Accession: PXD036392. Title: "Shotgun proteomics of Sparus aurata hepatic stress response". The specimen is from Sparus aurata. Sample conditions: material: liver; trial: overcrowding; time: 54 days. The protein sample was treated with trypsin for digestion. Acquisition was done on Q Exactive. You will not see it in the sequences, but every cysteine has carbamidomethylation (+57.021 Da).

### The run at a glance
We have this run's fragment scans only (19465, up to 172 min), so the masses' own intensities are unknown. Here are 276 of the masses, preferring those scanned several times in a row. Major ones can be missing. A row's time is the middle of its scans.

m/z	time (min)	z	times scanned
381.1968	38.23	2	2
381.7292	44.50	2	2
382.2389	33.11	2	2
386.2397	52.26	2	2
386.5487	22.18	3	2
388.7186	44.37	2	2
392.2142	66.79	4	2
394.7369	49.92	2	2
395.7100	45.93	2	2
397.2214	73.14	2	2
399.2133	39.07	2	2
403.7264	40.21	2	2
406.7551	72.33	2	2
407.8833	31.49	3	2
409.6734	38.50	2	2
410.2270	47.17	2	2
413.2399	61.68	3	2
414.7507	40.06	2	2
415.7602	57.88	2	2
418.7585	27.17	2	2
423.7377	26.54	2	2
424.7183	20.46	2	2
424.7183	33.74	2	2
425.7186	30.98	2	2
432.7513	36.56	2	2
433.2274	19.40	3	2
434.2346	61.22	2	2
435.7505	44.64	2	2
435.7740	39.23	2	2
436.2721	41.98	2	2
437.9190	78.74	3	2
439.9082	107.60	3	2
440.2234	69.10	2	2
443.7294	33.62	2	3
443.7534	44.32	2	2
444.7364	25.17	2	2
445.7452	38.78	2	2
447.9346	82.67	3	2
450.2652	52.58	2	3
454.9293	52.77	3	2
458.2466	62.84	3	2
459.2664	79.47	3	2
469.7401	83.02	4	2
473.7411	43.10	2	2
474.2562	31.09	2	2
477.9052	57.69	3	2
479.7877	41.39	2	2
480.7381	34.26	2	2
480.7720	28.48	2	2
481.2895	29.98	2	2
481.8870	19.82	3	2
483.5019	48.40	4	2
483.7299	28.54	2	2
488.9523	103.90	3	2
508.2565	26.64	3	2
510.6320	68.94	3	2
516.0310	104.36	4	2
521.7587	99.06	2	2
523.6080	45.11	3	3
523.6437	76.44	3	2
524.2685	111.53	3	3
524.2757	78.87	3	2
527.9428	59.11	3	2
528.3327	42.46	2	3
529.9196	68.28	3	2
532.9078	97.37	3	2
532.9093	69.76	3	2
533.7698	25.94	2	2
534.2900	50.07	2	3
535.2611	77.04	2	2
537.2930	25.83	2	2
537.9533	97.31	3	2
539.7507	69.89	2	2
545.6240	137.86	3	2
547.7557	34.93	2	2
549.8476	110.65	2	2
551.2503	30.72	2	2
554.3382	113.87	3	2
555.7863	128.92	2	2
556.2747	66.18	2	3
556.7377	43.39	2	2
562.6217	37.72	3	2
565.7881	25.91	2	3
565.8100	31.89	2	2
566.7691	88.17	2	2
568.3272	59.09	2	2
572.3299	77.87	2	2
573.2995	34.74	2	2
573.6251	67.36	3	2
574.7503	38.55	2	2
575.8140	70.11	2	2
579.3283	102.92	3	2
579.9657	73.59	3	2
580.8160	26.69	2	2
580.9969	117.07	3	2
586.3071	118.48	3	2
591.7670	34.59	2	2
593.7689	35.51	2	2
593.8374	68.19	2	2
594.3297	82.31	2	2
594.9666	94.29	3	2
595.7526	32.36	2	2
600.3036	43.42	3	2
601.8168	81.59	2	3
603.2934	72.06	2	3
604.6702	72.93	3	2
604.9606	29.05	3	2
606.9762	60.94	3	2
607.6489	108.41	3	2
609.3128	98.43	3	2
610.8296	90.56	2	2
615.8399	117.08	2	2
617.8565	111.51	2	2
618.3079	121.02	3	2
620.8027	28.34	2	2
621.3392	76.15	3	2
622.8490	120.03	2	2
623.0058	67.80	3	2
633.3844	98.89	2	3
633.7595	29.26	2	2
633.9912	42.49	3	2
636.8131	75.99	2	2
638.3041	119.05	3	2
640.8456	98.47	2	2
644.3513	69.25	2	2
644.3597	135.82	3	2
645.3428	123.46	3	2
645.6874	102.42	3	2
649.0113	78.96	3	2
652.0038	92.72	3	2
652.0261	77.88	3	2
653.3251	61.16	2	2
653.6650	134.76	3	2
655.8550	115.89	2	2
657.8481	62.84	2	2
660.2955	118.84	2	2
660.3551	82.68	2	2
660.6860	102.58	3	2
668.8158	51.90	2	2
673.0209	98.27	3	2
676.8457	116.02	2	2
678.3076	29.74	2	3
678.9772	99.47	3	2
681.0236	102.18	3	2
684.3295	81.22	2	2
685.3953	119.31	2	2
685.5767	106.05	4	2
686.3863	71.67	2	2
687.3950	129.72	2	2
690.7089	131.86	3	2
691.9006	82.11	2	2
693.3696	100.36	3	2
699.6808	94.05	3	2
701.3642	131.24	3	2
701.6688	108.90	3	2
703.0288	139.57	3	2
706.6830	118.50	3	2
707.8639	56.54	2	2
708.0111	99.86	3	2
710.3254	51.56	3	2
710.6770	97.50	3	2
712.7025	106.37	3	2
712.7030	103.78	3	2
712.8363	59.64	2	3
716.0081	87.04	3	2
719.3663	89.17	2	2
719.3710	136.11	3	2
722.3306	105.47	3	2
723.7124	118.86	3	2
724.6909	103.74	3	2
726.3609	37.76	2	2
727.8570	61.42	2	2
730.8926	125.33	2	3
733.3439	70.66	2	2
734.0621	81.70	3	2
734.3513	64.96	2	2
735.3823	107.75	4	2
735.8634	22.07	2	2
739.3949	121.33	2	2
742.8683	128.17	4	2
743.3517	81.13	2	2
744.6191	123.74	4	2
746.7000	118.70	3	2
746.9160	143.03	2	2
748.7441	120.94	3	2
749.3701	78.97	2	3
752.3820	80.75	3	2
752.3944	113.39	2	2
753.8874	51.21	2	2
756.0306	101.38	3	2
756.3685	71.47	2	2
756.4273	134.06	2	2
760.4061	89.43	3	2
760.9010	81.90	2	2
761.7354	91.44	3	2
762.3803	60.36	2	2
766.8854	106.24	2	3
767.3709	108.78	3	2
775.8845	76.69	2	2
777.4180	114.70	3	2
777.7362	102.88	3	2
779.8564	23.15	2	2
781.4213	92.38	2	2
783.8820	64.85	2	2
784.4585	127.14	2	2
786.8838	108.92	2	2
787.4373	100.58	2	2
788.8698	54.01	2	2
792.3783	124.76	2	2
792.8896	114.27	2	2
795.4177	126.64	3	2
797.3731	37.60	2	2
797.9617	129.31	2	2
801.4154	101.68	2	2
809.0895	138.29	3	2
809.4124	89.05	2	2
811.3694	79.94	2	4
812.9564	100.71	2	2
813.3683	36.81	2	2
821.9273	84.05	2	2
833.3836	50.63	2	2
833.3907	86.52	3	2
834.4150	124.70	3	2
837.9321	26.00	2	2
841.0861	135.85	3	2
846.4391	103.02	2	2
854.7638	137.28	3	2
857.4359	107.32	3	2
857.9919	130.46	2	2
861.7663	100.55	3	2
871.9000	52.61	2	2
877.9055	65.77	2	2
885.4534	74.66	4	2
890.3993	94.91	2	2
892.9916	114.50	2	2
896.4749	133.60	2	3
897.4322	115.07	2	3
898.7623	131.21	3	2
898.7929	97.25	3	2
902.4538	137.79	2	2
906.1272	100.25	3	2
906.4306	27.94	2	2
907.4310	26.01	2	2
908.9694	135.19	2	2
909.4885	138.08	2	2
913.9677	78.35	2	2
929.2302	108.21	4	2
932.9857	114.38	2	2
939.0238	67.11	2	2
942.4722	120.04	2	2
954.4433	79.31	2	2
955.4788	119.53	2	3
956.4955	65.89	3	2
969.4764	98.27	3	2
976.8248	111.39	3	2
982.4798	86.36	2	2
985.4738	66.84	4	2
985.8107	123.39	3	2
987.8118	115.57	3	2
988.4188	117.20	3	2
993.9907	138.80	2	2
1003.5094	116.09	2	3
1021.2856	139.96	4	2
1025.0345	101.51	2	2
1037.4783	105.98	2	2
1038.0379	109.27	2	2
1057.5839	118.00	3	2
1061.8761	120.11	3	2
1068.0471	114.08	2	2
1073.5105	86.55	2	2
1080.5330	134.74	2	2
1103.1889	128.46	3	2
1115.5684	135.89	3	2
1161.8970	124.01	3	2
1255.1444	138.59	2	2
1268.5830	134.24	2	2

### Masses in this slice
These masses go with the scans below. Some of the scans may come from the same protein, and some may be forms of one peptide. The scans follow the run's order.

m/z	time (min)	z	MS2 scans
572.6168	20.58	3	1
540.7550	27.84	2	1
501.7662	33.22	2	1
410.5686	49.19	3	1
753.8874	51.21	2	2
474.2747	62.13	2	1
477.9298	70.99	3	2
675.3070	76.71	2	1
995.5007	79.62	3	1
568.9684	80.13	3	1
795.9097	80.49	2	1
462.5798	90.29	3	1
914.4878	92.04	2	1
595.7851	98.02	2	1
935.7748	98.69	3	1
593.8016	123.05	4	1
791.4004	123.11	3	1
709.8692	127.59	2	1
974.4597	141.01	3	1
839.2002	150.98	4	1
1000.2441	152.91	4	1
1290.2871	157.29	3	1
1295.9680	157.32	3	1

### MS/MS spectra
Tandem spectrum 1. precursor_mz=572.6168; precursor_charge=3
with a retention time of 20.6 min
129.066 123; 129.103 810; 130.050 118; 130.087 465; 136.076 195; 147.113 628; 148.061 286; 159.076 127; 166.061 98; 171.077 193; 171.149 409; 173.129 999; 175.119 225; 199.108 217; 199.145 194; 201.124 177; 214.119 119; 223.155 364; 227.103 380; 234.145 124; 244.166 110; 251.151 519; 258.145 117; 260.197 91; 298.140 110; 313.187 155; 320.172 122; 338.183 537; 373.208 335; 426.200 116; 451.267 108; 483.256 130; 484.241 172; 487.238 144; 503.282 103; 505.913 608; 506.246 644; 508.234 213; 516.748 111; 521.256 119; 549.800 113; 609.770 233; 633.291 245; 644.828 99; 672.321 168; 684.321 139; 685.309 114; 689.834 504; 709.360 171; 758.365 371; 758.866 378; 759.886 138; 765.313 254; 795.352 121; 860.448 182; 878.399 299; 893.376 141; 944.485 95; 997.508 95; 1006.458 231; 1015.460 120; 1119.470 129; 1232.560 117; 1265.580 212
Sequence: TVHLYENRSDQPEK, probability 0.90
Protein: Uncharacterized LOC115589959 (LOC115589959, A0A671VAR3)
Peak labels: 129.103 (y1-H2O), 130.087 (y1-NH3), 136.076 (immonium Y), 147.113 (y1), 173.129 (a2), 201.124 (b2), 258.145 (y2-H2O), 320.172 (b3-H2O), 338.183 (b3), 373.208 (y3), 451.267 (b4), 483.256 (y4-H2O), 484.241 (y4-NH3), 487.238 (y8++), 505.913 (y12+++), 506.246 (y12+++ iso1), 633.291 (y10++), 672.321 (b11++), 685.309 (y6-H2O), 689.834 (y11++), 758.365 (y12++), 758.866 (y12++ iso1), 1265.580 (y10)

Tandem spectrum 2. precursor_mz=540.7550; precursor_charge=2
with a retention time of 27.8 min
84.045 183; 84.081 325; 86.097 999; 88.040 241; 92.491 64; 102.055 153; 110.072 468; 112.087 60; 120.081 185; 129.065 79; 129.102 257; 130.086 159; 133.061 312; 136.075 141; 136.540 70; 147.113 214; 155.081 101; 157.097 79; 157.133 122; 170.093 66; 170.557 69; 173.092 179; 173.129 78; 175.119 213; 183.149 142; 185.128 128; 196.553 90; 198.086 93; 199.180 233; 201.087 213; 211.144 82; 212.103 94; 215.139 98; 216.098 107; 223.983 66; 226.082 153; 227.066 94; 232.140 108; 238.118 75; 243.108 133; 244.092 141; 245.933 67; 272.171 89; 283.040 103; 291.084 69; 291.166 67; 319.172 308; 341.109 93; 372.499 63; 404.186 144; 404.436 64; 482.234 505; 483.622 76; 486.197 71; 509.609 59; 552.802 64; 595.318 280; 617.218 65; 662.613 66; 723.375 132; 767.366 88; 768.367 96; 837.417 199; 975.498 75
Sequence: DQNQLYSGR, probability 0.99
Protein: Uncharacterized LOC115589959 (LOC115589959, A0A671VAR3)
Peak labels: 84.045 (immonium Q-NH3), 86.097 (immonium L/I), 88.040 (a1), 112.087 (immonium R-NH3), 136.075 (immonium Y), 175.119 (y1), 216.098 (a2), 226.082 (b2-H2O), 227.066 (b2-NH3), 232.140 (y2), 244.092 (b2), 319.172 (y3), 341.109 (b3-NH3), 482.234 (y4), 486.197 (b4), 595.318 (y5), 723.375 (y6), 837.417 (y7)

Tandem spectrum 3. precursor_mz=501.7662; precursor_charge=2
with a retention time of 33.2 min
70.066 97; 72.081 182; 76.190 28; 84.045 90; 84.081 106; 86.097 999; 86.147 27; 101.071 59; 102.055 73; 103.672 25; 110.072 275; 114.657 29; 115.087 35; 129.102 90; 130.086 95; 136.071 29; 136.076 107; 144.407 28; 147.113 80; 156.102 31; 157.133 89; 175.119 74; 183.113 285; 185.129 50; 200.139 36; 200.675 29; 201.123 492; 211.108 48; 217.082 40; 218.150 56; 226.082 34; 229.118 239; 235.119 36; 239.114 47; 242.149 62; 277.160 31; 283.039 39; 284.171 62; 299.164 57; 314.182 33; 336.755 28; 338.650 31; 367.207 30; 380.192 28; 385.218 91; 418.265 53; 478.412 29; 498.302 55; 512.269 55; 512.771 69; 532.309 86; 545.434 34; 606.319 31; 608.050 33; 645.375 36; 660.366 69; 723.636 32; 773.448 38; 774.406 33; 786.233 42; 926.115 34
Sequence: LDEFITHK, probability 0.99
Protein: Alcohol dehydrogenase 1-like (LOC115566408, A0A671WYC0)
Peak labels: 84.045 (immonium E-H2O), 84.081 (immonium K-NH3), 86.097 (immonium L/I), 102.055 (immonium E), 110.072 (immonium H), 129.102 (y1-H2O), 130.086 (y1-NH3), 147.113 (y1), 201.123 (a2), 211.108 (b2-H2O), 229.118 (b2), 239.114 (internal TH), 284.171 (y2), 314.182 (y5-H2O++), 367.207 (y3-H2O), 385.218 (y3), 498.302 (y4), 645.375 (y5), 774.406 (y6)

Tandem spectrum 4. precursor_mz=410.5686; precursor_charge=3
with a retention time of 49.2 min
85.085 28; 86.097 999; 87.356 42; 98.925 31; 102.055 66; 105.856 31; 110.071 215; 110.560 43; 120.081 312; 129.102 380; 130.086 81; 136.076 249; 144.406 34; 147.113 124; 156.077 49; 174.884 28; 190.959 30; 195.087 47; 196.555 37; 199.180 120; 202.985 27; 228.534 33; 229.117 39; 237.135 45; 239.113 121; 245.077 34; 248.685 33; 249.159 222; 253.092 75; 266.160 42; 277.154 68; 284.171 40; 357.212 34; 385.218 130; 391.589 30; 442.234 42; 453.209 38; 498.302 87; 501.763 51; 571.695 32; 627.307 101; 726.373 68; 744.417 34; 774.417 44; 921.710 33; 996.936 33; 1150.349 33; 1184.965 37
Compared with scan 3, this peptide measures about 227.17 Da heavier. Shared peaks include scan 3's y1, y2, y3, y4 and y6.
Sequence: VKLDEFITHK, probability 0.99
Protein: Alcohol dehydrogenase 1-like (LOC115566408, A0A671WYC0)
Peak labels: 86.097 (immonium L/I), 102.055 (immonium E), 110.071 (immonium H), 120.081 (immonium F), 129.102 (y1-H2O), 130.086 (y1-NH3), 147.113 (y1), 229.117 (internal LD), 239.113 (internal TH), 245.077 (internal DE), 266.160 (y2-H2O), 284.171 (y2), 357.212 (internal KLD), 385.218 (y3), 498.302 (y4), 501.763 (y8++), 774.417 (y6)

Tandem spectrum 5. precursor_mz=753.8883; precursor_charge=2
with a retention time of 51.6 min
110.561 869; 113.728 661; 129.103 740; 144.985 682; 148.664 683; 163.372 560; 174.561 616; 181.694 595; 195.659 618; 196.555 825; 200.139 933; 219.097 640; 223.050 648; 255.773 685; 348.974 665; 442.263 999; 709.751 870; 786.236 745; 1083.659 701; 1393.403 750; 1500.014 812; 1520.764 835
Sequence: KALEDM(+15.99)TELLAEK, probability 0.30
Protein: Hook microtubule-tethering protein 1 (HOOK1, A0A671VY13), if the peptide is right
Peak labels: 129.103 (y1-H2O), 200.139 (b2), 442.263 (b4)

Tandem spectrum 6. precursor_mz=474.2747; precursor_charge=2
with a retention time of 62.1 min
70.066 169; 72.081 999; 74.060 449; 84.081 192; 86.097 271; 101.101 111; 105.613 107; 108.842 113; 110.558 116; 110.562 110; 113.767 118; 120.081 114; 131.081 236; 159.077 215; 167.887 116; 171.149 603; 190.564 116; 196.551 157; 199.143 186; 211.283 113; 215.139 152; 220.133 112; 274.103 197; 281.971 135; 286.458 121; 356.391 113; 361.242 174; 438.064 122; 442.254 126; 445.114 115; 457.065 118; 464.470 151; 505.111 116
Sequence: TGDLSLTLK, probability 0.90
Protein: Uncharacterized LOC115589959 (LOC115589959, A0A671VAR3)
Peak labels: 74.060 (a1), 84.081 (immonium K-NH3), 86.097 (immonium L/I), 131.081 (a2), 159.077 (b2), 274.103 (b3), 361.242 (y3)

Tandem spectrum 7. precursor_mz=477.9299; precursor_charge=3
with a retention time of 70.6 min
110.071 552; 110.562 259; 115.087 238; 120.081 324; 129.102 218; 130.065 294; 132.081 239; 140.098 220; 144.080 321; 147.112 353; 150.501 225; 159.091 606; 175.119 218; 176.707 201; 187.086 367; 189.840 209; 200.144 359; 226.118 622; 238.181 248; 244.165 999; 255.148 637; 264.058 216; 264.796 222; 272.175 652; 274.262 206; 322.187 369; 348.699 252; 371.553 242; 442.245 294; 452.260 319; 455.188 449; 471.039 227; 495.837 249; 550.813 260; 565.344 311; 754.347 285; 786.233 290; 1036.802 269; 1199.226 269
Sequence: WLPQNDLLAHPK, probability 0.90
Protein: UDP-glucuronosyltransferase (UGT1A1, A0A671XNX3)
Peak labels: 110.071 (immonium H), 129.102 (y1-H2O), 147.112 (y1), 159.091 (immonium W), 244.165 (y2), 272.175 (a2), 322.187 (internal LAH), 452.260 (y4), 455.188 (internal PQND), 565.344 (y5), 754.347 (b6)

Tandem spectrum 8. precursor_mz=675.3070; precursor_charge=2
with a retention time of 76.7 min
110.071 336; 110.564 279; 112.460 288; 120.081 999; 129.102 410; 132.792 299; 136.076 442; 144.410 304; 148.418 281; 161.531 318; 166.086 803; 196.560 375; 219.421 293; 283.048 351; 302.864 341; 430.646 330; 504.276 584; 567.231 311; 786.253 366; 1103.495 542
Sequence: VM(+15.99)YSSFDDLTR, probability 0.60
Protein: UDP-glucuronosyltransferase (UGT1A1, A0A671XNX3), if the peptide is right
Peak labels: 120.081 (immonium F), 136.076 (immonium Y), 504.276 (y4), 1103.495 (y9)

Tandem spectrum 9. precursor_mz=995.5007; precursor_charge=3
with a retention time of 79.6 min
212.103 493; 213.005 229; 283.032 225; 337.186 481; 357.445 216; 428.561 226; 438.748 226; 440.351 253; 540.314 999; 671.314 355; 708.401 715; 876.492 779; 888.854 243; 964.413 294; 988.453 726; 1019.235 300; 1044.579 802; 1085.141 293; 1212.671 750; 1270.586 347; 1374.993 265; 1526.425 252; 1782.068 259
Sequence: GPQPGYAGPYPGQPNYGAPAPAPAPAPPAQK, probability 0.90
Protein: SEC24 homolog C, COPII coat complex component (sec24c, A0A671WJJ9)
Peak labels: 212.103 (internal PN), 337.186 (internal APAP), 438.748 (y9++), 540.314 (y5), 671.314 (b7), 708.401 (y7), 876.492 (y9), 988.453 (b10), 1044.579 (y11), 1212.671 (y13), 1270.586 (b13)

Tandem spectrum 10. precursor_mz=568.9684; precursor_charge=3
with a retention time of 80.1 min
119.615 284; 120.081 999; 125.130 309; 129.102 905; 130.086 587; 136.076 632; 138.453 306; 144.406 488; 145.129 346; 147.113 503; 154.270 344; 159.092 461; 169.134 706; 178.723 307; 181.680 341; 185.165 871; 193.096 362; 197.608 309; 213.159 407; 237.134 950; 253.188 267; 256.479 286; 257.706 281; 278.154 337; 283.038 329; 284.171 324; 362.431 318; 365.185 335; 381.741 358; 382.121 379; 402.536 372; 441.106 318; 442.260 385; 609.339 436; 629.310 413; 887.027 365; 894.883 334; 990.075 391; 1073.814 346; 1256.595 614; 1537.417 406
Sequence: VLVHPVDGSHWLSMK, probability 0.90
Protein: UDP-glucuronosyltransferase (UGT1A1, A0A671XNX3)
Peak labels: 129.102 (y1-H2O), 130.086 (y1-NH3), 147.113 (y1), 159.092 (immonium W), 185.165 (a2), 213.159 (b2), 278.154 (y2), 365.185 (y3)

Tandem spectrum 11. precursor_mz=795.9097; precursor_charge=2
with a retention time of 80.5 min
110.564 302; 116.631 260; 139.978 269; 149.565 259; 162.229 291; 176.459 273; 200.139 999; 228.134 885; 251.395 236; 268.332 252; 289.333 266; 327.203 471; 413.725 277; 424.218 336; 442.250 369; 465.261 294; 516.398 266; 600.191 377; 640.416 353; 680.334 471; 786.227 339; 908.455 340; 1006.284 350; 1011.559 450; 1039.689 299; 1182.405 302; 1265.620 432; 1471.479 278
Sequence: NLVELNDINQQYK, probability 0.90
Protein: Coiled-coil domain containing 134 (CCDC134, A0A671UMU4)
Peak labels: 200.139 (a2), 228.134 (b2), 327.203 (b3), 680.334 (y5), 908.455 (y7)

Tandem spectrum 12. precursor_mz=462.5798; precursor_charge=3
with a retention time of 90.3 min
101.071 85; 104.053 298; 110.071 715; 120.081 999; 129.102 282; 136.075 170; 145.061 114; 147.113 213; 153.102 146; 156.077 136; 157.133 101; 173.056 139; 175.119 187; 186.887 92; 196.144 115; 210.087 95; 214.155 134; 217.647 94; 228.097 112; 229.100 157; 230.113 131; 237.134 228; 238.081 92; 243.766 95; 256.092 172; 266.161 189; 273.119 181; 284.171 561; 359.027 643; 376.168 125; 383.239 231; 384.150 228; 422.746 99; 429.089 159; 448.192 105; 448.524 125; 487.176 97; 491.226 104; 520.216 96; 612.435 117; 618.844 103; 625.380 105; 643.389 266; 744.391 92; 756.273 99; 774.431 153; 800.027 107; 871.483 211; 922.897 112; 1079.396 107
Sequence: DGTQIPMFIVHK, probability 0.99
Protein: Prolyl endopeptidase (PREP, A0A671WEK2)
Peak labels: 101.071 (immonium Q), 104.053 (immonium M), 110.071 (immonium H), 120.081 (immonium F), 129.102 (y1-H2O), 145.061 (a2), 147.113 (y1), 173.056 (b2), 229.100 (internal PM), 230.113 (internal TQ), 237.134 (internal VH), 256.092 (b3-H2O), 266.161 (y2-H2O), 284.171 (y2), 376.168 (internal PMF), 383.239 (y3), 384.150 (b4-H2O), 643.389 (y5), 774.431 (y6), 871.483 (y7)

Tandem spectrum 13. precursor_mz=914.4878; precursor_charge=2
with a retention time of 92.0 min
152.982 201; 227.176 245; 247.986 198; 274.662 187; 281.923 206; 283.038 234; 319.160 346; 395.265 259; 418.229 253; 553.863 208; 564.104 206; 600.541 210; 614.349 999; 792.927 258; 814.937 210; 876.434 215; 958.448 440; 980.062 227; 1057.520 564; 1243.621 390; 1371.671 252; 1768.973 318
Sequence: no confident match

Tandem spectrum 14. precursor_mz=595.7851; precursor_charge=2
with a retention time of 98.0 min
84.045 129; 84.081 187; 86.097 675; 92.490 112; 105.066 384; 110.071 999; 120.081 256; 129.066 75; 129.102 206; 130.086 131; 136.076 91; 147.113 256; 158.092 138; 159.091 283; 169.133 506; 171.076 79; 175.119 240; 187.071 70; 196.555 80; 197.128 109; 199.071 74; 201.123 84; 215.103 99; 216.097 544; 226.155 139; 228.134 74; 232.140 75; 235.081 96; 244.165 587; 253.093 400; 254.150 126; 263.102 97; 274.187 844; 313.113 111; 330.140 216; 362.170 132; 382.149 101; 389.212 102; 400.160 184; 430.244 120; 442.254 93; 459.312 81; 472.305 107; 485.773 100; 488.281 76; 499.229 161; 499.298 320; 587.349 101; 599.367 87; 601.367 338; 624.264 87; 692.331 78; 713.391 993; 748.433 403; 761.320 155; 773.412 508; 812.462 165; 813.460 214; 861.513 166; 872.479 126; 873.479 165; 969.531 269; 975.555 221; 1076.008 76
Sequence: HDFVFDWPK, probability 0.99
Protein: UDP-glucuronosyltransferase (UGT1A1, A0A671XNX3)
Peak labels: 84.081 (immonium K-NH3), 110.071 (immonium H), 120.081 (immonium F), 129.102 (y1-H2O), 130.086 (y1-NH3), 147.113 (y1), 159.091 (immonium W), 226.155 (y2-H2O), 235.081 (b2-H2O), 244.165 (y2), 253.093 (b2), 362.170 (internal DFV), 382.149 (b3-H2O), 400.160 (b3), 430.244 (y3), 499.229 (b4), 761.320 (b6)

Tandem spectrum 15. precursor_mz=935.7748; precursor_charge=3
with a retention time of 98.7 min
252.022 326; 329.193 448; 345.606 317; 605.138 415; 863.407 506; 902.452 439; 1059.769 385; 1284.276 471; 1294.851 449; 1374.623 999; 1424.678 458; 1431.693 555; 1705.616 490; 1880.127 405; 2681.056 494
Sequence: ITFNSHYPGSDVLPNTCNMSIQGPR, probability 0.60
Protein: Selenocysteine lyase (SCLY, A0A671W1B2), if the peptide is right
Peak labels: 329.193 (y3), 863.407 (b7), 902.452 (y8), 1374.623 (y12), 1431.693 (b13)

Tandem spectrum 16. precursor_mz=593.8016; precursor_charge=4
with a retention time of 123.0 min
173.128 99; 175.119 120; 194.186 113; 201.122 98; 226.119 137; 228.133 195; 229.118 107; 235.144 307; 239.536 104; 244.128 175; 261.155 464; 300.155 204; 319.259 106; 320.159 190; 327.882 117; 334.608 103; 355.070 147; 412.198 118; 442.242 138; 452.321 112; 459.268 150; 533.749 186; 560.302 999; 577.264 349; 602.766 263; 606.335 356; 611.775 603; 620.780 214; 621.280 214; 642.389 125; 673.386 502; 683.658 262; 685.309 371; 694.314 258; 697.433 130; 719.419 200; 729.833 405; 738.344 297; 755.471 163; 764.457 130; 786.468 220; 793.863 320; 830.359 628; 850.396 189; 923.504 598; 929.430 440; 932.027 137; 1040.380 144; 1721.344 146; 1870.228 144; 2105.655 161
Sequence: TRDVQDDVHSSFAQLLGELNK, probability 0.99
Protein: Leukocyte elastase inhibitor (LOC115569725, A0A671Z3L5)
Peak labels: 228.133 (internal VQ), 244.128 (y2-NH3), 261.155 (y2), 300.155 (internal LGE), 533.749 (b9++), 560.302 (y5), 577.264 (b10++), 611.775 (b11-H2O++), 620.780 (b11++), 621.280 (b11++ iso1), 673.386 (y6), 685.309 (b12-H2O++), 694.314 (b12++), 729.833 (b13++), 786.468 (y7), 793.863 (b14++), 830.359 (b7), 850.396 (b15++), 929.430 (b8)

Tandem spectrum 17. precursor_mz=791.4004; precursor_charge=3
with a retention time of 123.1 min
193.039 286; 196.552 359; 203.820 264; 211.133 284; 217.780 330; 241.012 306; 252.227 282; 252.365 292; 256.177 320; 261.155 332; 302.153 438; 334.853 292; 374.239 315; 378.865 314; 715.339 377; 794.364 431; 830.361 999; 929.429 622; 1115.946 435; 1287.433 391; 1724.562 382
The same neutral mass as scan 16, at another charge and at about the same time. The peaks in common include scan 16's b7, b8 and y2.
Sequence: TRDVQDDVHSSFAQLLGELNK, probability 0.90
Protein: Leukocyte elastase inhibitor (LOC115569725, A0A671Z3L5)
Peak labels: 261.155 (y2), 374.239 (y3), 715.339 (b6), 830.361 (b7), 929.429 (b8)

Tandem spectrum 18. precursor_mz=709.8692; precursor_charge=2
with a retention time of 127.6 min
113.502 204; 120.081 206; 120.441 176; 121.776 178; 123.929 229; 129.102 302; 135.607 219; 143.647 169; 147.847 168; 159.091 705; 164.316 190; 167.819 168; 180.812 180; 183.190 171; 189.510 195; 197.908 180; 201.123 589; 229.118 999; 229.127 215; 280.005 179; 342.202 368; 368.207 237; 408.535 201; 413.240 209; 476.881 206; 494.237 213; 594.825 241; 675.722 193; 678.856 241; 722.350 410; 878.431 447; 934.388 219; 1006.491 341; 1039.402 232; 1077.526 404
Sequence: DLLAQGVLDSMTR, probability 0.99
Protein: Leukocyte elastase inhibitor (LOC115569725, A0A671Z3L5)
Peak labels: 201.123 (a2), 229.118 (b2), 342.202 (b3), 413.240 (b4), 494.237 (y4), 722.350 (y6), 878.431 (y8), 1006.491 (y9), 1077.526 (y10)

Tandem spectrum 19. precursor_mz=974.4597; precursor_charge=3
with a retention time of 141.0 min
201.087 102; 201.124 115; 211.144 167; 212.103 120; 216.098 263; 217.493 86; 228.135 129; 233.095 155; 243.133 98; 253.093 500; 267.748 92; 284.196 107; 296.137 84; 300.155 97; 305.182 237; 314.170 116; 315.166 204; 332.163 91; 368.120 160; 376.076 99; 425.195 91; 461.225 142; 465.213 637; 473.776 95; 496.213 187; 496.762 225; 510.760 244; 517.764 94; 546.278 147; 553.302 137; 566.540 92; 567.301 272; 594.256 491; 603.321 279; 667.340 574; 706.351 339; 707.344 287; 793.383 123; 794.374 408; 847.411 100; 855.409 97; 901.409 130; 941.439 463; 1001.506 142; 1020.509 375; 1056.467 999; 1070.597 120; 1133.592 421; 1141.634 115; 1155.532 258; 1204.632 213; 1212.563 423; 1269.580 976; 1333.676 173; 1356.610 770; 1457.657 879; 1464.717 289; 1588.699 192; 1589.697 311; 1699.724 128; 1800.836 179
Sequence: DHDKPISQVLAEMTSGGVDFSLECTGK, probability 0.99
Protein: Alcohol dehydrogenase 1-like (LOC115566408, A0A671WYC0)
Peak labels: 201.087 (internal AE), 201.124 (internal IS), 211.144 (internal PI), 216.098 (internal SQ), 228.135 (internal QV), 233.095 (internal MT), 243.133 (internal LE), 253.093 (b2), 284.196 (internal VLA), 305.182 (y3), 314.170 (internal LAE), 315.166 (internal SQV), 368.120 (b3), 461.225 (b8++), 465.213 (y4), 496.213 (b4), 510.760 (b9++), 567.301 (b10++), 594.256 (y5), 667.340 (b12++), 706.351 (b6), 707.344 (y6), 793.383 (b7), 794.374 (y7), 855.409 (b16++), 941.439 (y8), 1020.509 (b9), 1056.467 (y9), 1133.592 (b10), 1155.532 (y10), 1204.632 (b11), 1212.563 (y11), 1269.580 (y12), 1333.676 (b12), 1356.610 (y13), 1457.657 (y14), 1464.717 (b13), 1588.699 (y15), 1589.697 (y15 iso1), 1699.724 (y16-H2O)

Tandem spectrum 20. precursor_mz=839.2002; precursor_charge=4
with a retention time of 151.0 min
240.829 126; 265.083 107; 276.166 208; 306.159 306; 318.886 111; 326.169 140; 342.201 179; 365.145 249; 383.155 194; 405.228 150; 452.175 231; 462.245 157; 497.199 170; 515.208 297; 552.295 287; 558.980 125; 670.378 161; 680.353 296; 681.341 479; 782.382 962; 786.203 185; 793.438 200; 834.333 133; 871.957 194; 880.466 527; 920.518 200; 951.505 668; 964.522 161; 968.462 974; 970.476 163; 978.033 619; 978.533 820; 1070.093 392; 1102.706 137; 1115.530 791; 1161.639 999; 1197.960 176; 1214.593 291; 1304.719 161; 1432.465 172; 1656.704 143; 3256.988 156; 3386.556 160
Sequence: IVELSQIHLDRPVEPLDLAVFWTEFVMR via the M+1 peak, probability 0.90
Protein: UDP-glucuronosyltransferase (UGT1A1, A0A671XNX3)
Peak labels: 306.159 (y2), 326.169 (internal PVE), 342.201 (b3), 405.228 (y3), 552.295 (y4), 670.378 (b6), 681.341 (y5), 782.382 (y6), 920.518 (b8), 968.462 (y7), 978.033 (b17++), 978.533 (b17++ iso1), 1070.093 (b19++), 1115.530 (y8), 1214.593 (y9), 1304.719 (b11)

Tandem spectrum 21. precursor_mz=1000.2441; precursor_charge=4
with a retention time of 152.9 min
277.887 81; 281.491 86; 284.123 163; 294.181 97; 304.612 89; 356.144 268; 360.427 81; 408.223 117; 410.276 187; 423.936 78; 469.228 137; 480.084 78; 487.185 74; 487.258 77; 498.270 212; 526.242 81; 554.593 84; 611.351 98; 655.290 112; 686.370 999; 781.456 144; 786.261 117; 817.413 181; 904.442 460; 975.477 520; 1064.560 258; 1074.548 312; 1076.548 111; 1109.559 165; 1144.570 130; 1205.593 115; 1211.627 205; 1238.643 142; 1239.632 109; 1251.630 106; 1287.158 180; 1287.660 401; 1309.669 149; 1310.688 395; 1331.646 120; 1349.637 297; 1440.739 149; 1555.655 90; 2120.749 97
Sequence: KAPLPADLEEFVEGSGDDGFIVFTLGSMVASMPEEIAK via the M+1 peak, probability 0.90
Protein: UDP-glucuronosyltransferase (UGT1A1, A0A671XNX3)
Peak labels: 284.123 (internal PAD), 356.144 (internal PEE), 410.276 (b4), 469.228 (internal PEEI), 487.185 (internal MPEE), 655.290 (internal PADLEE), 686.370 (y6), 817.413 (y7), 904.442 (y8), 975.477 (y9), 1064.560 (b10), 1074.548 (y10), 1205.593 (y11), 1211.627 (b11), 1310.688 (b12), 1349.637 (y13)

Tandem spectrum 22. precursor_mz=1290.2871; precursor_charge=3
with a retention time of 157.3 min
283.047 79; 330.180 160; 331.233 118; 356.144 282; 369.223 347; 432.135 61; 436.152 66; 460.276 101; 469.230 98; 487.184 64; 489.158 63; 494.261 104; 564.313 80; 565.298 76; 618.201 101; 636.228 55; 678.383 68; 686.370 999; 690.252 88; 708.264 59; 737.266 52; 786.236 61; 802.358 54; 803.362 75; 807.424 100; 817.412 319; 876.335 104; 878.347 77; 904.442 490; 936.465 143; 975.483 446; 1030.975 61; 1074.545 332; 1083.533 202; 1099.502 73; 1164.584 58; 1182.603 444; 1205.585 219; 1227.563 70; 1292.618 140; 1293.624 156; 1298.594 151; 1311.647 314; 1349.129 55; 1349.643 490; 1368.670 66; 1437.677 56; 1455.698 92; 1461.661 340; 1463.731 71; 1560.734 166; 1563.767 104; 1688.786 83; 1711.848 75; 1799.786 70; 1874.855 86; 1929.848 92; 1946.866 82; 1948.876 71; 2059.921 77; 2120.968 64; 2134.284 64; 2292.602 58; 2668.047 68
Sequence: APLPADLEEFVEGSGDDGFIVFTLGSMVASMPEEIAK, probability 0.98
Protein: UDP-glucuronosyltransferase (UGT1A1, A0A671XNX3)
Peak labels: 331.233 (y3), 356.144 (internal PEE), 460.276 (y4), 469.230 (internal PEEI), 487.184 (internal MPEE), 494.261 (internal PLPAD), 565.298 (b6), 678.383 (b7), 686.370 (y6), 807.424 (b8), 817.412 (y7), 904.442 (y8), 936.465 (b9), 975.483 (y9), 1074.545 (y10), 1083.533 (b10), 1164.584 (b11-H2O), 1182.603 (b11), 1205.585 (y11), 1292.618 (y12), 1293.624 (b12-H2O), 1311.647 (b12), 1349.643 (y13), 1368.670 (b13), 1437.677 (b14-H2O), 1455.698 (b14), 1563.767 (y15), 1799.786 (b18), 1946.866 (b19)

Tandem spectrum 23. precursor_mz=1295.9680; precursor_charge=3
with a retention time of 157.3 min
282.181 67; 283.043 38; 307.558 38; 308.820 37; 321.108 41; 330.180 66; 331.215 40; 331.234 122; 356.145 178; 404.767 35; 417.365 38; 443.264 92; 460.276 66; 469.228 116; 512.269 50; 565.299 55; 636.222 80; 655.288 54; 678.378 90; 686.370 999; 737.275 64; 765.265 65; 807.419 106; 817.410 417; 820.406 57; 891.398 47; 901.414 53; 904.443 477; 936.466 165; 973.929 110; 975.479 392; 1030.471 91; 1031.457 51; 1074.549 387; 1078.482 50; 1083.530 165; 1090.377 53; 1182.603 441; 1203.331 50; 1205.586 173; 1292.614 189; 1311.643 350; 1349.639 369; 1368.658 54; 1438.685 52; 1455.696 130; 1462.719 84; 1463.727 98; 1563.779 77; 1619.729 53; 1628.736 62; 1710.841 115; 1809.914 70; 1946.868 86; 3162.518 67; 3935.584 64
Sequence: APLPADLEEFVEGSGDDGFIVFTLGSM(+15.99)VASMPEEIAK via the M+1 peak, probability 0.90
Protein: UDP-glucuronosyltransferase (UGT1A1, A0A671XNX3)
Peak labels: 282.181 (b3), 331.234 (y3), 356.145 (internal PEE), 460.276 (y4), 469.228 (internal PEEI), 565.299 (b6), 655.288 (internal PADLEE), 678.378 (b7), 686.370 (y6), 807.419 (b8), 817.410 (y7), 904.443 (y8), 936.466 (b9), 975.479 (y9), 1074.549 (y10), 1083.530 (b10), 1182.603 (b11), 1311.643 (b12), 1368.658 (b13), 1455.696 (b14), 1946.868 (b19)

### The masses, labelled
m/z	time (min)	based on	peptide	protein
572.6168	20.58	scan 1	TVHLYENRSDQPEK	Uncharacterized LOC115589959 (A0A671VAR3)
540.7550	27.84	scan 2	DQNQLYSGR	Uncharacterized LOC115589959 (A0A671VAR3)
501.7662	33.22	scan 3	LDEFITHK	Alcohol dehydrogenase 1-like (A0A671WYC0)
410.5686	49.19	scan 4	VKLDEFITHK	Alcohol dehydrogenase 1-like (A0A671WYC0)
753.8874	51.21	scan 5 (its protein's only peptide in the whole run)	KALEDM(+15.99)TELLAEK (only a guess)	HOOK1, if the peptide is right (rests on one peptide)
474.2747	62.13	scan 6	TGDLSLTLK	Uncharacterized LOC115589959 (A0A671VAR3)
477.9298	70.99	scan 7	WLPQNDLLAHPK	UGT1A1
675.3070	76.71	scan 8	VM(+15.99)YSSFDDLTR (uncertain)	UGT1A1, if the peptide is right
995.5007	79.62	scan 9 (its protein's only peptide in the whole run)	GPQPGYAGPYPGQPNYGAPAPAPAPAPPAQK	sec24c (rests on one peptide)
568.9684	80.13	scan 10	VLVHPVDGSHWLSMK	UGT1A1
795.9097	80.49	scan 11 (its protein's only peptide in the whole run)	NLVELNDINQQYK	CCDC134 (rests on one peptide)
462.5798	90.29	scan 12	DGTQIPMFIVHK	PREP
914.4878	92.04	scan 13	no label	-
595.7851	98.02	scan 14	HDFVFDWPK	UGT1A1
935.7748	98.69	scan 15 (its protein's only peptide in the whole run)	ITFNSHYPGSDVLPNTCNMSIQGPR (uncertain)	SCLY, if the peptide is right (rests on one peptide)
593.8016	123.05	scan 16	TRDVQDDVHSSFAQLLGELNK	Leukocyte elastase inhibitor (A0A671Z3L5)
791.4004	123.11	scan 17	TRDVQDDVHSSFAQLLGELNK	Leukocyte elastase inhibitor (A0A671Z3L5)
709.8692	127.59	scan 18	DLLAQGVLDSMTR	Leukocyte elastase inhibitor (A0A671Z3L5)
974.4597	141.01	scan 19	DHDKPISQVLAEMTSGGVDFSLECTGK	Alcohol dehydrogenase 1-like (A0A671WYC0)
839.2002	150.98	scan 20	IVELSQIHLDRPVEPLDLAVFWTEFVMR via the M+1 peak	UGT1A1
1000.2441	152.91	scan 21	KAPLPADLEEFVEGSGDDGFIVFTLGSMVASMPEEIAK via the M+1 peak	UGT1A1
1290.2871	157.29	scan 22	APLPADLEEFVEGSGDDGFIVFTLGSMVASMPEEIAK	UGT1A1
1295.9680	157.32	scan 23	APLPADLEEFVEGSGDDGFIVFTLGSM(+15.99)VASMPEEIAK via the M+1 peak	UGT1A1

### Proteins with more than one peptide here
- Scans 1, 2 and 6: 3 peptides of Uncharacterized LOC115589959 (LOC115589959, A0A671VAR3). These scans cover residues 308-316, 586-594 and 663-676 of its 764 residues.
- Scans 3, 4 and 19: 3 peptides of Alcohol dehydrogenase 1-like (LOC115566408, A0A671WYC0). These scans cover residues 278-304 and 372-381 of its 409 residues.
- Scans 7, 10, 14, 20, 21, 22 and 23: 6 peptides of UDP-glucuronosyltransferase (UGT1A1, A0A671XNX3). These scans cover residues 29-43, 257-265, 282-319, 353-364 and 439-466 of its 528 residues. Scan 8 may belong here too.
- Scans 16, 17 and 18: 2 peptides of Leukocyte elastase inhibitor (LOC115569725, A0A671Z3L5). These scans cover residues 63-83 and 150-162 of its 384 residues.